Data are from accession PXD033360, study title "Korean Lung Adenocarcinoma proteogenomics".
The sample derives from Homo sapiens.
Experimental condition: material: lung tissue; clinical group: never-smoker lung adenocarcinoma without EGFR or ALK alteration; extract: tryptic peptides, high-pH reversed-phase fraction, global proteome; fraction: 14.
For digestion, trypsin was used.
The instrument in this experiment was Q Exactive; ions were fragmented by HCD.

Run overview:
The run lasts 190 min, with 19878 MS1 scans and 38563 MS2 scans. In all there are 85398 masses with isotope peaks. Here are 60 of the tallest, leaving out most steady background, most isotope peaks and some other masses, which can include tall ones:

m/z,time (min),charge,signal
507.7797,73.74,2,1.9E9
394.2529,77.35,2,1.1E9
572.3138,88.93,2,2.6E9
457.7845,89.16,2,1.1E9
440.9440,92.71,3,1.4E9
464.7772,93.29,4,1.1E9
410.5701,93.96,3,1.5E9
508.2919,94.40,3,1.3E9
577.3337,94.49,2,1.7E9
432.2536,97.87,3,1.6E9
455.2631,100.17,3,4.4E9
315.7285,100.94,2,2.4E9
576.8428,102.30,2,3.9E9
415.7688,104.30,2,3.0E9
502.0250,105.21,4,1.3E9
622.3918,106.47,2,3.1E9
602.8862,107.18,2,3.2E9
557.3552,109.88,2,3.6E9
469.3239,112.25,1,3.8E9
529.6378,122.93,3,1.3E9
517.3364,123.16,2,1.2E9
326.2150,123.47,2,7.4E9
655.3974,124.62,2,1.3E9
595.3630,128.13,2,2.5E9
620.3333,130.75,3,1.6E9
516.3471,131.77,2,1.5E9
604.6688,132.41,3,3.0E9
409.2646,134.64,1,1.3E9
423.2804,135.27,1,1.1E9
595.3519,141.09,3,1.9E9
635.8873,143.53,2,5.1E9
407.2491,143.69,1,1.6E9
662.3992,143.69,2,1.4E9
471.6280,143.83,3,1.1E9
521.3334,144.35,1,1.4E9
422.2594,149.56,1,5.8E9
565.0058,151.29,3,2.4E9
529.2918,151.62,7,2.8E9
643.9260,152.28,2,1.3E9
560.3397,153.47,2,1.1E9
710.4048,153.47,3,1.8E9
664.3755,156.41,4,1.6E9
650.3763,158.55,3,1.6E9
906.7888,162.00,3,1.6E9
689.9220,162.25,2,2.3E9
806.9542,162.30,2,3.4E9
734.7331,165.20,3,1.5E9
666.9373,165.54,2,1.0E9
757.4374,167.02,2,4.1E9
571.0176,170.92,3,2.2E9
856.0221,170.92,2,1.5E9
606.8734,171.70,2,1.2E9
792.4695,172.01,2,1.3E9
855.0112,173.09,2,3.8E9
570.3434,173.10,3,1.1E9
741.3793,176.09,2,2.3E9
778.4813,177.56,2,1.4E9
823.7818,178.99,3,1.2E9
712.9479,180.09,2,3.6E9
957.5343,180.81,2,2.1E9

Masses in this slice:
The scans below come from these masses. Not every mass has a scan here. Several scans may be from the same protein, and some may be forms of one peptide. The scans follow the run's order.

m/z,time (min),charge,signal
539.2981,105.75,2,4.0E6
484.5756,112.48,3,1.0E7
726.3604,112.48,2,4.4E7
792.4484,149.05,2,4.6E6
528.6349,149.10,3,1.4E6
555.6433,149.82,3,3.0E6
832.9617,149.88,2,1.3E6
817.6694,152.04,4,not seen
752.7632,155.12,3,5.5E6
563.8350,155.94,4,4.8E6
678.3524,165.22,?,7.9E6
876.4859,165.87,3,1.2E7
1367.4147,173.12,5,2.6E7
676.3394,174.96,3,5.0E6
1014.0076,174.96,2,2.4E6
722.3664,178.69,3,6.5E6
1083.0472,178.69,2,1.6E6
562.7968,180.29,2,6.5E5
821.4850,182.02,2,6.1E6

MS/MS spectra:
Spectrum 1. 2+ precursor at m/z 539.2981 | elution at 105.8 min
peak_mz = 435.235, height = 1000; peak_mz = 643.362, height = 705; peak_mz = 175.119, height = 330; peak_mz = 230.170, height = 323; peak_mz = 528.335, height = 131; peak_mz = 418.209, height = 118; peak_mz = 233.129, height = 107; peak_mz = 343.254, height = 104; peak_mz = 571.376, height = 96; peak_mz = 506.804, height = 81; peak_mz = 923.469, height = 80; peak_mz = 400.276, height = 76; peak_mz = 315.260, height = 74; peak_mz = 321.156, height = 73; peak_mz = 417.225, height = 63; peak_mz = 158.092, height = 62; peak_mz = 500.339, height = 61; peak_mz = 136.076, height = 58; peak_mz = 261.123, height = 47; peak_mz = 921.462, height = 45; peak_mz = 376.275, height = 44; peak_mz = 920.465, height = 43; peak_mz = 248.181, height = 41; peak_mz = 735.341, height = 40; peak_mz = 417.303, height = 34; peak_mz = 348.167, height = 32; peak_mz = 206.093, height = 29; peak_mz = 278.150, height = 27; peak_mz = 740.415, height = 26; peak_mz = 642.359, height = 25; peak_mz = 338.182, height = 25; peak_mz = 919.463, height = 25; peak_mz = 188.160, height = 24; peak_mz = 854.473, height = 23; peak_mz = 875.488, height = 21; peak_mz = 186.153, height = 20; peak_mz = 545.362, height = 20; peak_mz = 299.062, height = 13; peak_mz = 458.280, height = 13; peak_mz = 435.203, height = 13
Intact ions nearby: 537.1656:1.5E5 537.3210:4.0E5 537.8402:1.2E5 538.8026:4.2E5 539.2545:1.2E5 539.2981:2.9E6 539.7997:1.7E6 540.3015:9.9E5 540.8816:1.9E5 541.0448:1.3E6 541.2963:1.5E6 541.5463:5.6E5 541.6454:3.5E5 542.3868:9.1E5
Hits:
  [TMT6plex]-LGQDPYR (almost certain, 99%)
Source protein: Protein SON (SON, P18583)
Marked peaks: imm. Y 136.08; y1-NH3 158.09; y1 175.12; whole tag 230.17; PY-CO internal 233.13; PY internal 261.12; a1 315.26; y2-NH3 321.16; y2 338.18; b1 343.25; b2 400.28; y3-H2O 417.23; y3-NH3 418.21; y3 435.24; a3 500.34; b3 528.34; b4 643.36; y6 735.34; b5 740.42

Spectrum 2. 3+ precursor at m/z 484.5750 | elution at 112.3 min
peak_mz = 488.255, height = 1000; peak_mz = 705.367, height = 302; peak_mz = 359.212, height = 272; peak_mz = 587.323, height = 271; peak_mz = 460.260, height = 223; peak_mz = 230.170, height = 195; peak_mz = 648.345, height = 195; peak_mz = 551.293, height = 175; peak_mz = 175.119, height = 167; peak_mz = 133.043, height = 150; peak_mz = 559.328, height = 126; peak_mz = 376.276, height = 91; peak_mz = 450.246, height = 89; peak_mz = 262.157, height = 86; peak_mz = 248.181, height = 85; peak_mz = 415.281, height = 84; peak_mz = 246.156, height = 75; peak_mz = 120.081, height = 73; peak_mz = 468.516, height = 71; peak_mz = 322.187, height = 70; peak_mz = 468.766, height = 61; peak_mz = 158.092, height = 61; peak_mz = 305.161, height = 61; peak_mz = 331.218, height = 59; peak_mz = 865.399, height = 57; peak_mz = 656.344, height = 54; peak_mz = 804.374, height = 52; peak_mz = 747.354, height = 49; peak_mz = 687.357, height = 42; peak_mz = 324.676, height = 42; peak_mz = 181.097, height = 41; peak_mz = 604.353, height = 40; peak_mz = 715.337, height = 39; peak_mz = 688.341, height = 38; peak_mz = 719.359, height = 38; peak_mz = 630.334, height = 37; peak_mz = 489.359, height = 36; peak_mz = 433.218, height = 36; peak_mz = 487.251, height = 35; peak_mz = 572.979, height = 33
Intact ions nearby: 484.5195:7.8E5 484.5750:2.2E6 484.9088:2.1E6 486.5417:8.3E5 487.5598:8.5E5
Hits:
  [TMT6plex]-EEVC[Carbamidomethyl]GPTQFR (almost certain, 99%)
Source protein: Basement membrane-specific heparan sulfate proteoglycan core protein (HSPG2, P98160)
Marked peaks: imm. F 120.08; imm. C(cam) 133.04; y1-NH3 158.09; y1 175.12; whole tag 230.17; y2-NH3 305.16; y2 322.19; y5++ 324.68; a1 331.22; b1 359.21; y3-NH3 433.22; y3 450.25; a2 460.26; b2 488.26; y4 551.29; a3 559.33; b3 587.32; y5-H2O 630.33; y5 648.35; y6-H2O 687.36; y6-NH3 688.34; y6 705.37; a4 719.36; b4 747.35; b5 804.37; y7 865.40

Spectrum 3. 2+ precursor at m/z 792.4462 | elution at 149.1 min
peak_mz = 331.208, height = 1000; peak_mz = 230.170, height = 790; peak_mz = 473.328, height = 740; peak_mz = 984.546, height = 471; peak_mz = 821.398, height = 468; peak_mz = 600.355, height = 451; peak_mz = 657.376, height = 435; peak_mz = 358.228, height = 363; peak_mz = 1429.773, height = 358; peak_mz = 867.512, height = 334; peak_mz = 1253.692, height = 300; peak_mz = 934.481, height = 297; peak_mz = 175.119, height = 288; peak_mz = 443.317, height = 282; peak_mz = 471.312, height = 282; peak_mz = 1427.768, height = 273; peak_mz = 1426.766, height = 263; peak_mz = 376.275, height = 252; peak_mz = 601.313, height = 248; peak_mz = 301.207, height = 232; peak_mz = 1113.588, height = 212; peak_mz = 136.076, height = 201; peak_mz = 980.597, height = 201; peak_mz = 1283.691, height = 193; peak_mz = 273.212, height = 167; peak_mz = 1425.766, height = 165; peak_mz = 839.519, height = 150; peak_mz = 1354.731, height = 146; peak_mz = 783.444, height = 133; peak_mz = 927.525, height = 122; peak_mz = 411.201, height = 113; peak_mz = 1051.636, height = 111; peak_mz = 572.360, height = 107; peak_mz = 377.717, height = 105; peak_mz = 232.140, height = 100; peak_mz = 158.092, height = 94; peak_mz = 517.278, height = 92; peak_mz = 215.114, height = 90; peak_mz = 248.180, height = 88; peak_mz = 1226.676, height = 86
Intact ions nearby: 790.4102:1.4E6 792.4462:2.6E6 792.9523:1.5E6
Hits:
  [TMT6plex]-AGIEGPLLASDVGR (highly likely, 90%)
Source protein: Protein SON (SON, P18583)
Marked peaks: y1-NH3 158.09; y1 175.12; y2-NH3 215.11; whole tag 230.17; y2 232.14; a1 273.21; b1 301.21; y3 331.21; b2 358.23; a3 443.32; b3 471.31; a4 572.36; b4 600.36; b5 657.38; parent-H2O++ 783.44; a7 839.52; b7 867.51; y9 927.53; b8 980.60; y10 984.55; b9 1051.64; y11 1113.59; y12 1226.68; b11 1253.69; y13 1283.69

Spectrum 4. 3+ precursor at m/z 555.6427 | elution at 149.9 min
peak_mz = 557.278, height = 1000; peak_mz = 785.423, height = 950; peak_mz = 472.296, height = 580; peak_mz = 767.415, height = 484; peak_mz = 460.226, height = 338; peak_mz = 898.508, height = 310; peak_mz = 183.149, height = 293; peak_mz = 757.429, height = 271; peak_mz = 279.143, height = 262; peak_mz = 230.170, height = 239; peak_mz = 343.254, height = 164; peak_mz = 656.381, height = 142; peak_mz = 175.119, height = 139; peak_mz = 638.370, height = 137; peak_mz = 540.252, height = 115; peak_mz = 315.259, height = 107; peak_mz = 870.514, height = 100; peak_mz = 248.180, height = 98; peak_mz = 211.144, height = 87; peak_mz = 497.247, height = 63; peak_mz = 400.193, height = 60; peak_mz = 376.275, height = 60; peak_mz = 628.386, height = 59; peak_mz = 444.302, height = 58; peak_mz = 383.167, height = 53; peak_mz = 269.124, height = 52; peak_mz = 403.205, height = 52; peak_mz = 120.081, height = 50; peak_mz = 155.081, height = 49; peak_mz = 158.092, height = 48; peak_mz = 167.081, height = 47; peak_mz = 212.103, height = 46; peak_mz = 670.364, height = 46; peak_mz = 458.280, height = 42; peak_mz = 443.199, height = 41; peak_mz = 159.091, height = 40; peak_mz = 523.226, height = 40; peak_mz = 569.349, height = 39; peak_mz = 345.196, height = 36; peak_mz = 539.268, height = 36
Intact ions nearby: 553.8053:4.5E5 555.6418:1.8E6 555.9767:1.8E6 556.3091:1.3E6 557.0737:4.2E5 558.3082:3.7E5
Hits:
  [TMT6plex]-IEPSELPLPGGGNR (almost certain, 99%)
Source protein: Rho guanine nucleotide exchange factor 16 (ARHGEF16, Q5VV41)
Marked peaks: PG internal 155.08; y1-NH3 158.09; y1 175.12; LP-CO internal 183.15; LP internal 211.14; PGG internal 212.10; whole tag 230.17; PGGG internal 269.12; y6++ 279.14; a1 315.26; b1 343.25; PGGGN internal 383.17; y4 403.21; y5-NH3 443.20; a2 444.30; y5 460.23; b2 472.30; y6-NH3 540.25; y6 557.28; b3 569.35; a4 628.39; b4-H2O 638.37; b4 656.38; y7 670.36; a5 757.43; y8 767.42; b5 785.42; a6 870.51; b6 898.51

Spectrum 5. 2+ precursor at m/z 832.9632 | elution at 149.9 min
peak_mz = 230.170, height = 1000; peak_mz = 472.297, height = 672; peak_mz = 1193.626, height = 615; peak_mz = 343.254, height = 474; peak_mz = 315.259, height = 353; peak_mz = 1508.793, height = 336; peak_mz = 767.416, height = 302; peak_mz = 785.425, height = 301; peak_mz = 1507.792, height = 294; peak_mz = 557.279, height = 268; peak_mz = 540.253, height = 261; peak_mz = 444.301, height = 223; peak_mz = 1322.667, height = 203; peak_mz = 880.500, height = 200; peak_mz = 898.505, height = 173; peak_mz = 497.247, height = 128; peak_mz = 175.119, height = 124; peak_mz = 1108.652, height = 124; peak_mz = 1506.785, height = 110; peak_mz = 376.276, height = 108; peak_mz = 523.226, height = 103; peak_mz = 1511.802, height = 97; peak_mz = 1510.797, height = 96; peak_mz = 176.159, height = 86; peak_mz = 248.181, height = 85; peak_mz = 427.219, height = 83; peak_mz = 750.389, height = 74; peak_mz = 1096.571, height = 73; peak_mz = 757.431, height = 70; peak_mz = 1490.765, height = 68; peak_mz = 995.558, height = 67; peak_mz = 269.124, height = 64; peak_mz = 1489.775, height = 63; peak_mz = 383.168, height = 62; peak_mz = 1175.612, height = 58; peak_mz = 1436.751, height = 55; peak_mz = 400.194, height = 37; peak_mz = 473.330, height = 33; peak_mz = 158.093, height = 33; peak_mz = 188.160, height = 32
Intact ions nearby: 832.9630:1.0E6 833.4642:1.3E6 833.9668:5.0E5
The same neutral mass as scan 4, in a different charge state and at about the same time. Shared peaks include scan 4's b1, b2, b5, b6, y1, y6 and y8.
Hits:
  [TMT6plex]-IEPSELPLPGGGNR (almost certain, 99%)
Source protein: Rho guanine nucleotide exchange factor 16 (ARHGEF16, Q5VV41)
Marked peaks: y1-NH3 158.09; y1 175.12; whole tag 230.17; PGGG internal 269.12; a1 315.26; b1 343.25; PGGGN internal 383.17; PSEL internal 427.22; a2 444.30; b2 472.30; y6-NH3 540.25; y6 557.28; y8-NH3 750.39; a5 757.43; y8 767.42; b5 785.43; y9 880.50; b6 898.51; b7 995.56; y11 1096.57; b8 1108.65; y12-H2O 1175.61; y12 1193.63; y13 1322.67

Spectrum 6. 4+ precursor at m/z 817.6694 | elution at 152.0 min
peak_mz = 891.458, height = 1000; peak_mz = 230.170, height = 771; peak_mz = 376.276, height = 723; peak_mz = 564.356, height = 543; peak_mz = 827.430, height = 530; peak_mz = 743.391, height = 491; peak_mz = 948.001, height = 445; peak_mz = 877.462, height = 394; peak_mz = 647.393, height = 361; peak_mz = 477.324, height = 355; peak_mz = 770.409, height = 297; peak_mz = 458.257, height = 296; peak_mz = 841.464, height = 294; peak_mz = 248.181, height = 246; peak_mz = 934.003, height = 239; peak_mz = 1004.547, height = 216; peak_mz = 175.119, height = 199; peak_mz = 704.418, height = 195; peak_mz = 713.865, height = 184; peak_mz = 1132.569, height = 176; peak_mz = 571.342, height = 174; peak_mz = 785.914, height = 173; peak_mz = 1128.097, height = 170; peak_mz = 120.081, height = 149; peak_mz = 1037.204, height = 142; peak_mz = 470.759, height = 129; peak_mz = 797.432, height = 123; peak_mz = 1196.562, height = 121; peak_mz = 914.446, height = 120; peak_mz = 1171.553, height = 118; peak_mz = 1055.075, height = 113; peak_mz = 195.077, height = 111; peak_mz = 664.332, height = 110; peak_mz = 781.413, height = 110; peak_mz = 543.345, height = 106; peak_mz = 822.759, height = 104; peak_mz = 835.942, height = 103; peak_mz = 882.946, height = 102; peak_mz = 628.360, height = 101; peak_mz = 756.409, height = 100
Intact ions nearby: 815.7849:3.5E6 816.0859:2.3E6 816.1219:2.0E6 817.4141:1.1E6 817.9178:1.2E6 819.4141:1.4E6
Hits:
  [TMT6plex]-GGNIGDGGGAADRVINQILTEM[Oxidation]DGM[Oxidation]STK[TMT6plex] (highly likely, 90%)
Source protein: Transitional endoplasmic reticulum ATPase (VCP, P55072)
Marked peaks: whole tag 230.17; y1 376.28; b3 458.26; y2 477.32; a4 543.35; y3 564.36; b4 571.34; b5 628.36; y4-CH4SO 647.39; b13++ 664.33; y5-CH4SO 704.42; b14++ 713.87; b6 743.39; b15++ 770.41; b16++ 827.43; b17-NH3++ 882.95; b17++ 891.46; b9 914.45; b18++ 948.00; b19++ 1004.55; b20++ 1055.08; b12 1171.55; y9-CH4SO 1196.56

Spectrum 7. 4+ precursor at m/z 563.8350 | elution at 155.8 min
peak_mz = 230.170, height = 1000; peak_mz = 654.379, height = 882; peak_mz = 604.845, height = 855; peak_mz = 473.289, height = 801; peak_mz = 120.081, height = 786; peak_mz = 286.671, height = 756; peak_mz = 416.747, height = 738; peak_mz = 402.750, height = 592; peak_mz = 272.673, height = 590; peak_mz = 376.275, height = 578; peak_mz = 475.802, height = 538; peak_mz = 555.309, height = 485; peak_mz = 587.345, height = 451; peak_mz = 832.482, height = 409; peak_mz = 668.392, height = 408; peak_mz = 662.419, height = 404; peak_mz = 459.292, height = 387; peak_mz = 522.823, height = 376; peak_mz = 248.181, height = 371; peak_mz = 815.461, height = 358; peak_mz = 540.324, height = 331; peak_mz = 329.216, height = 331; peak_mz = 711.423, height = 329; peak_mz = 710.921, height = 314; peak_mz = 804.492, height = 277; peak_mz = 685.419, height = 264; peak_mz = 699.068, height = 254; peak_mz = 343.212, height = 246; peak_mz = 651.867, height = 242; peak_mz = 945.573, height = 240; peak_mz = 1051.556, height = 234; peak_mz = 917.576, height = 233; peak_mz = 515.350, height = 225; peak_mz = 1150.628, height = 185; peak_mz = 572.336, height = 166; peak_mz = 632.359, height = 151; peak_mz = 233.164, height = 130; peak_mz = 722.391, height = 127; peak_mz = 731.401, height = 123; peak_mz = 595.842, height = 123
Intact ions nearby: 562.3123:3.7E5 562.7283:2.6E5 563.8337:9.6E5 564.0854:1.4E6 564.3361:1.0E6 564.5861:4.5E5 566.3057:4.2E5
Hits:
  [TMT6plex]-RGELFLVEETGLFRK[TMT6plex] (almost certain, 99%)
Source protein: Rho guanine nucleotide exchange factor 16 (ARHGEF16, Q5VV41)
Marked peaks: imm. F 120.08; whole tag 230.17; b3++ 286.67; b4++ 343.21; y1 376.28; b5++ 416.75; b6++ 473.29; y6++ 475.80; y2-NH3 515.35; b7++ 522.82; y7++ 540.32; b3-NH3 555.31; b3 572.34; b8++ 587.35; y8-H2O++ 595.84; y8++ 604.85; b9++ 651.87; y9++ 654.38; y3-NH3 662.42; b4-NH3 668.39; b4 685.42; y10++ 710.92; y10++ M+1 711.42; b11-NH3++ 722.39; a5 804.49; b5-NH3 815.46; b5 832.48; a6 917.58; b6 945.57

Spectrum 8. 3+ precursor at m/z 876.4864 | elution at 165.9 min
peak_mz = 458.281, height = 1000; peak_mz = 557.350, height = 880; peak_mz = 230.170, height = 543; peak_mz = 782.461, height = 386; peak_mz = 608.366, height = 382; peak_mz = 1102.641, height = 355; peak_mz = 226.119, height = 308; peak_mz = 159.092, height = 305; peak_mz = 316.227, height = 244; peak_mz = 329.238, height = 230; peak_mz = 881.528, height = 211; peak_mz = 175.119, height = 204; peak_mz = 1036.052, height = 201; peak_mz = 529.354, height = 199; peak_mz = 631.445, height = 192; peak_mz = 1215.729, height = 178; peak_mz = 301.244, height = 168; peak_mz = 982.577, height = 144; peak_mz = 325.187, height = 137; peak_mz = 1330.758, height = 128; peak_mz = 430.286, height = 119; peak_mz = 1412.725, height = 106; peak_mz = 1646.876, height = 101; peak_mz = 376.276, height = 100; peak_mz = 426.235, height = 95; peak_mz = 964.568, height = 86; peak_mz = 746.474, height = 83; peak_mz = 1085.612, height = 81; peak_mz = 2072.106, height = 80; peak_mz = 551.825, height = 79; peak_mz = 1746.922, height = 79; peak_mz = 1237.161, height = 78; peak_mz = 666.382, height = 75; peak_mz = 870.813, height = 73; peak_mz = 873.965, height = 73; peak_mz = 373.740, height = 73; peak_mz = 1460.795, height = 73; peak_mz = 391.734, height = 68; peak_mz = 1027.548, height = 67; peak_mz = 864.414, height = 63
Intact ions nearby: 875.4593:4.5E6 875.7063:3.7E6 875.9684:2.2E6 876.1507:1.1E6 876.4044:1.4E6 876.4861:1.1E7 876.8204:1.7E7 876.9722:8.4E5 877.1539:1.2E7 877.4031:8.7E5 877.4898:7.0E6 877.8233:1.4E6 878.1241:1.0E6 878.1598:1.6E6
Hits:
  [TMT6plex]-VEVPQVTWEDIGGLEDVK[TMT6plex]R (almost certain, 99%)
Source protein: Transitional endoplasmic reticulum ATPase (VCP, P55072)
Marked peaks: imm. W 159.09; y1 175.12; PQ internal 226.12; whole tag 230.17; a1 301.24; y3++ 316.23; VPQ internal 325.19; b1 329.24; y4++ 373.74; PQVT internal 426.24; a2 430.29; b2 458.28; a3 529.35; y8++ 551.83; b3 557.35; y9++ 608.37; y3 631.45; y4 746.47; b5 782.46; parent-NH3+++ 870.81; y13++ 873.97; b6 881.53; b7-H2O 964.57; b7 982.58; y16-NH3++ 1027.55; y16++ 1036.05; y8-NH3 1085.61; y8 1102.64; y9 1215.73; y10 1330.76; b10 1412.73; y13 1746.92

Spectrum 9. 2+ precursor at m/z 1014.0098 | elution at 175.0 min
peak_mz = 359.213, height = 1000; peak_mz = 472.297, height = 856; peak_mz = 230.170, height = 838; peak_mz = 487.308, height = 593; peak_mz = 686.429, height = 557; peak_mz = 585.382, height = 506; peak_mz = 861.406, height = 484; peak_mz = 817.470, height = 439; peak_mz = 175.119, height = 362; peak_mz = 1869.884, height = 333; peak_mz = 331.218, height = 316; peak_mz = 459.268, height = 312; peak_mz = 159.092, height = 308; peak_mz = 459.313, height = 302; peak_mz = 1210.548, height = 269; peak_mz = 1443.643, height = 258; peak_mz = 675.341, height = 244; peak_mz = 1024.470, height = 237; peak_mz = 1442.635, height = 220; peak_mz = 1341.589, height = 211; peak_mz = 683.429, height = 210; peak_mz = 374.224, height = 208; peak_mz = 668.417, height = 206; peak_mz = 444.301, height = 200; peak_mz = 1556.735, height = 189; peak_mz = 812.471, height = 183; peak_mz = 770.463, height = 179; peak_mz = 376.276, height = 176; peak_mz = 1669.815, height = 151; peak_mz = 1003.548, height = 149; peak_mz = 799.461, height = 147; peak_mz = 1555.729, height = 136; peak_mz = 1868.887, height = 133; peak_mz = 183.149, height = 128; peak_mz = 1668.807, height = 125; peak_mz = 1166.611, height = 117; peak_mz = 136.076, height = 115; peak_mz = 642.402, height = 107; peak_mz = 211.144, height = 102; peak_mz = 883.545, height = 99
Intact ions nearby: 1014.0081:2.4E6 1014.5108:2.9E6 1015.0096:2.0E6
Hits:
  [TMT6plex]-ELLTMW[Oxidation]FGESEANVR (almost certain, 99%)
Source protein: Transitional endoplasmic reticulum ATPase (VCP, P55072)
Marked peaks: imm. W 159.09; y1 175.12; whole tag 230.17; a1 331.22; b1 359.21; a2 444.30; y4 459.27; b2 472.30; b3 585.38; b4-H2O 668.42; y6 675.34; b4 686.43; b5-H2O 799.46; b5 817.47; y8 861.41; b7 1166.61; y10 1210.55; y11 1341.59; y12 1442.64; y12 M+1 1443.64; y13 1555.73; y13 M+1 1556.74; y14 1668.81; y14 M+1 1669.82

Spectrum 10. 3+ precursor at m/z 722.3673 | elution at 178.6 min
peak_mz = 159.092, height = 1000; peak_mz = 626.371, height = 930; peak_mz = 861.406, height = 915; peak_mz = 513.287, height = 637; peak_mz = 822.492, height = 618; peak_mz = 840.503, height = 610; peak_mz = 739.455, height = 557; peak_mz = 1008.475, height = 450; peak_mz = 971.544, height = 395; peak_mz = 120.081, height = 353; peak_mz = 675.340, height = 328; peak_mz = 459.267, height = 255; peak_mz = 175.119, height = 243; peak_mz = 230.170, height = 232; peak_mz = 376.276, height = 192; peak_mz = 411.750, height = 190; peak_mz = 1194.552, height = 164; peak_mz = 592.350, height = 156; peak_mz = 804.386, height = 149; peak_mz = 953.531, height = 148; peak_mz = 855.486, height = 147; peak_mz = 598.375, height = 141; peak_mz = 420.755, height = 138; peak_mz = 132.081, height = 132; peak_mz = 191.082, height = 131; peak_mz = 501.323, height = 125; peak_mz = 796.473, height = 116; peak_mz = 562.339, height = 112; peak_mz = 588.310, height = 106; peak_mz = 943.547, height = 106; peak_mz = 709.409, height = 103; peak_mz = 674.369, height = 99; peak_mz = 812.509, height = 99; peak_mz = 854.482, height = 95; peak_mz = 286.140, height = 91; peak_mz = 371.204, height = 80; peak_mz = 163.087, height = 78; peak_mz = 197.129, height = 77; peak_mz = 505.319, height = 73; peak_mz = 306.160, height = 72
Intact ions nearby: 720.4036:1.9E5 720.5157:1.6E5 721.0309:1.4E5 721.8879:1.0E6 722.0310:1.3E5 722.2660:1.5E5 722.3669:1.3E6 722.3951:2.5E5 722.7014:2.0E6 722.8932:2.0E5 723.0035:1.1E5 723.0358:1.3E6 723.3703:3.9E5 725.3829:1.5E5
Against scan 9, the neutral mass is about 138.08 Da heavier. Recurring here: that scan's y1, y4, y6 and y8.
Hits:
  [TMT6plex]-GPELLTMWFGESEANVR (almost certain, 99%)
Source protein: Transitional endoplasmic reticulum ATPase (VCP, P55072)
Marked peaks: imm. F 120.08; imm. W 159.09; y1 175.12; whole tag 230.17; y3-NH3 371.20; y4 459.27; b3 513.29; y5 588.31; a4 598.38; b4 626.37; y6 675.34; b5 739.46; y7 804.39; a6 812.51; b6-H2O 822.49; b6 840.50; y8 861.41; a7 943.55; b7-H2O 953.53; b7 971.54; y9 1008.48; y10 1194.55

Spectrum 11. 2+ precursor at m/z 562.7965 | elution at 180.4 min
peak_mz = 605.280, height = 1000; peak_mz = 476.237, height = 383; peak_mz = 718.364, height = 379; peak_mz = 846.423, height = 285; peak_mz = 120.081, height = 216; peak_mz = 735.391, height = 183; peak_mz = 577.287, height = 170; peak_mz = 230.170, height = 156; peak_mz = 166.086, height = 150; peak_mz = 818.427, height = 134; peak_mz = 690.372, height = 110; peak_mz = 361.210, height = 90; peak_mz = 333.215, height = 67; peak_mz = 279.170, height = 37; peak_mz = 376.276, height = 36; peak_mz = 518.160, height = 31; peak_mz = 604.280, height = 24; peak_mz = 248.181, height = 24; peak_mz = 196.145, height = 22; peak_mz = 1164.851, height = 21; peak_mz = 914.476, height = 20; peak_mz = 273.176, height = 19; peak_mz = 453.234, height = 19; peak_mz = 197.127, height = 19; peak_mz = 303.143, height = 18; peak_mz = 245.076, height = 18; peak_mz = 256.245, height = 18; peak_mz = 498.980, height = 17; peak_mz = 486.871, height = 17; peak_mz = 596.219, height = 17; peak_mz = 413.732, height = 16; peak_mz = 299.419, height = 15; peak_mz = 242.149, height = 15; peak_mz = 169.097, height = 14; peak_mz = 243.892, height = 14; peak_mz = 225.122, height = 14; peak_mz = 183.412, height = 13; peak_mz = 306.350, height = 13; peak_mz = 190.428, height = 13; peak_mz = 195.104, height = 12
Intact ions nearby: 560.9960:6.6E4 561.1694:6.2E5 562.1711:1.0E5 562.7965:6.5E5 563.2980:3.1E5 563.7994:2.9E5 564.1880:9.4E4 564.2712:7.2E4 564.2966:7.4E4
Hits:
  [TMT6plex]-MDELQLF (almost certain, 99%)
Source protein: Transitional endoplasmic reticulum ATPase (VCP, P55072)
Marked peaks: imm. F 120.08; y1 166.09; whole tag 230.17; LQ internal 242.15; DE internal 245.08; y2 279.17; a1 333.22; b1 361.21; b2 476.24; a3 577.29; b3 605.28; a4 690.37; b4 718.36; a5 818.43; b5 846.42

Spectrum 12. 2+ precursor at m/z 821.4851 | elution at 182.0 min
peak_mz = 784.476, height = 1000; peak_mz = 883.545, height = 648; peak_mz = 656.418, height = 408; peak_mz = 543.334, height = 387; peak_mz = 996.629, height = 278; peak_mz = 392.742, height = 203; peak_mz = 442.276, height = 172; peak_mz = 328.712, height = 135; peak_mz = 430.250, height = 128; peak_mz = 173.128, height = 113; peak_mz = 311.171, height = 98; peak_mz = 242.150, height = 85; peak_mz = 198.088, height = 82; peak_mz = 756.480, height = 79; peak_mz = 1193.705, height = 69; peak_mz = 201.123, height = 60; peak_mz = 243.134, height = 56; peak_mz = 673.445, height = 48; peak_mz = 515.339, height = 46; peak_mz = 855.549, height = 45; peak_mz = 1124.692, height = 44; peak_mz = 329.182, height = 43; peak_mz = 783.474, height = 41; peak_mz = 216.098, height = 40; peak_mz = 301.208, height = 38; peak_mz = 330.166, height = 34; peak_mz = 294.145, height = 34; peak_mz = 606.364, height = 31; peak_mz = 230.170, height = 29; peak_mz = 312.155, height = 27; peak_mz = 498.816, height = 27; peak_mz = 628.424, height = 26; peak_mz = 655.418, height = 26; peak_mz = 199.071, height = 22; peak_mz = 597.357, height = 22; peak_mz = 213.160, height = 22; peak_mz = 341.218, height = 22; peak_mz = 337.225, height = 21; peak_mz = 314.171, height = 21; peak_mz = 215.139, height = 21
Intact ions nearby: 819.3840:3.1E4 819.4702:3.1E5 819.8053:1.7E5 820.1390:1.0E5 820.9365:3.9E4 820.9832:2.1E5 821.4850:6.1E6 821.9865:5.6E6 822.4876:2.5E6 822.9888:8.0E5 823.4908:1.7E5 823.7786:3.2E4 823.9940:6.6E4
Hits:
  [TMT6plex]-AELLQVLQSLEAV (almost certain, 99%)
Source protein: Basement membrane-specific heparan sulfate proteoglycan core protein (HSPG2, P98160)
Marked peaks: SL-CO internal 173.13; QS-H2O internal 198.09; SL internal 201.12; VL internal 213.16; EL-CO internal 215.14; QS internal 216.10; whole tag 230.17; LQ internal 242.15; EL internal 243.13; b1 301.21; LQS-H2O internal 311.17; SLE-H2O internal 312.16; LEA internal 314.17; LQS internal 329.18; SLE internal 330.17; LQV internal 341.22; b2 430.25; a3 515.34; b3 543.33; a4 628.42; b4 656.42; a5 756.48; b5 784.48; a6 855.55; b6 883.55; b7 996.63; b8 1124.69; b9-H2O 1193.71

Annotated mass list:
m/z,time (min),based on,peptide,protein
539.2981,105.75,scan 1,[TMT6plex]-LGQDPYR,SON
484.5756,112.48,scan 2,[TMT6plex]-EEVC[Carbamidomethyl]GPTQFR,HSPG2
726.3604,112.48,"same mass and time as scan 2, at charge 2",[TMT6plex]-EEVC[Carbamidomethyl]GPTQFR,HSPG2
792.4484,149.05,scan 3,[TMT6plex]-AGIEGPLLASDVGR,SON
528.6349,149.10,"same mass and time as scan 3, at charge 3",[TMT6plex]-AGIEGPLLASDVGR,SON
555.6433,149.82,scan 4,[TMT6plex]-IEPSELPLPGGGNR,ARHGEF16
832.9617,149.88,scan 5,[TMT6plex]-IEPSELPLPGGGNR,ARHGEF16
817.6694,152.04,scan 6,[TMT6plex]-GGNIGDGGGAADRVINQILTEM[Oxidation]DGM[Oxidation]STK[TMT6plex],VCP
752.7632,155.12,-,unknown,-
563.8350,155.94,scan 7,[TMT6plex]-RGELFLVEETGLFRK[TMT6plex],ARHGEF16
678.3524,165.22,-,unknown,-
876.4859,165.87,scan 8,[TMT6plex]-VEVPQVTWEDIGGLEDVK[TMT6plex]R,VCP
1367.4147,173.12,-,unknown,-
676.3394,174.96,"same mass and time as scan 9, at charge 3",[TMT6plex]-ELLTMW[Oxidation]FGESEANVR,VCP
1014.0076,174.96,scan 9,[TMT6plex]-ELLTMW[Oxidation]FGESEANVR,VCP
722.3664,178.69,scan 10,[TMT6plex]-GPELLTMWFGESEANVR,VCP
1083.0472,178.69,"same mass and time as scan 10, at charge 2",[TMT6plex]-GPELLTMWFGESEANVR,VCP
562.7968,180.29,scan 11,[TMT6plex]-MDELQLF,VCP
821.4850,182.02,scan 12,[TMT6plex]-AELLQVLQSLEAV,HSPG2

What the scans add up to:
- Scans 1 and 3: 2 peptides of Protein SON (SON, P18583). These scans cover residues 944-950 and 1750-1763 of its 2426 residues.
- Scans 2 and 12: 2 peptides of Basement membrane-specific heparan sulfate proteoglycan core protein (HSPG2, P98160). These scans cover residues 365-374 and 680-692 of its 4391 residues.
- Scans 4, 5 and 7: 2 peptides of Rho guanine nucleotide exchange factor 16 (ARHGEF16, Q5VV41). These scans cover residues 505-519 and 562-575 of its 709 residues.
- Scans 6, 8, 9, 10 and 11: 5 peptides of Transitional endoplasmic reticulum ATPase (VCP, P55072). These scans cover residues 46-52, 469-487, 544-560 and 587-614 of its 806 residues.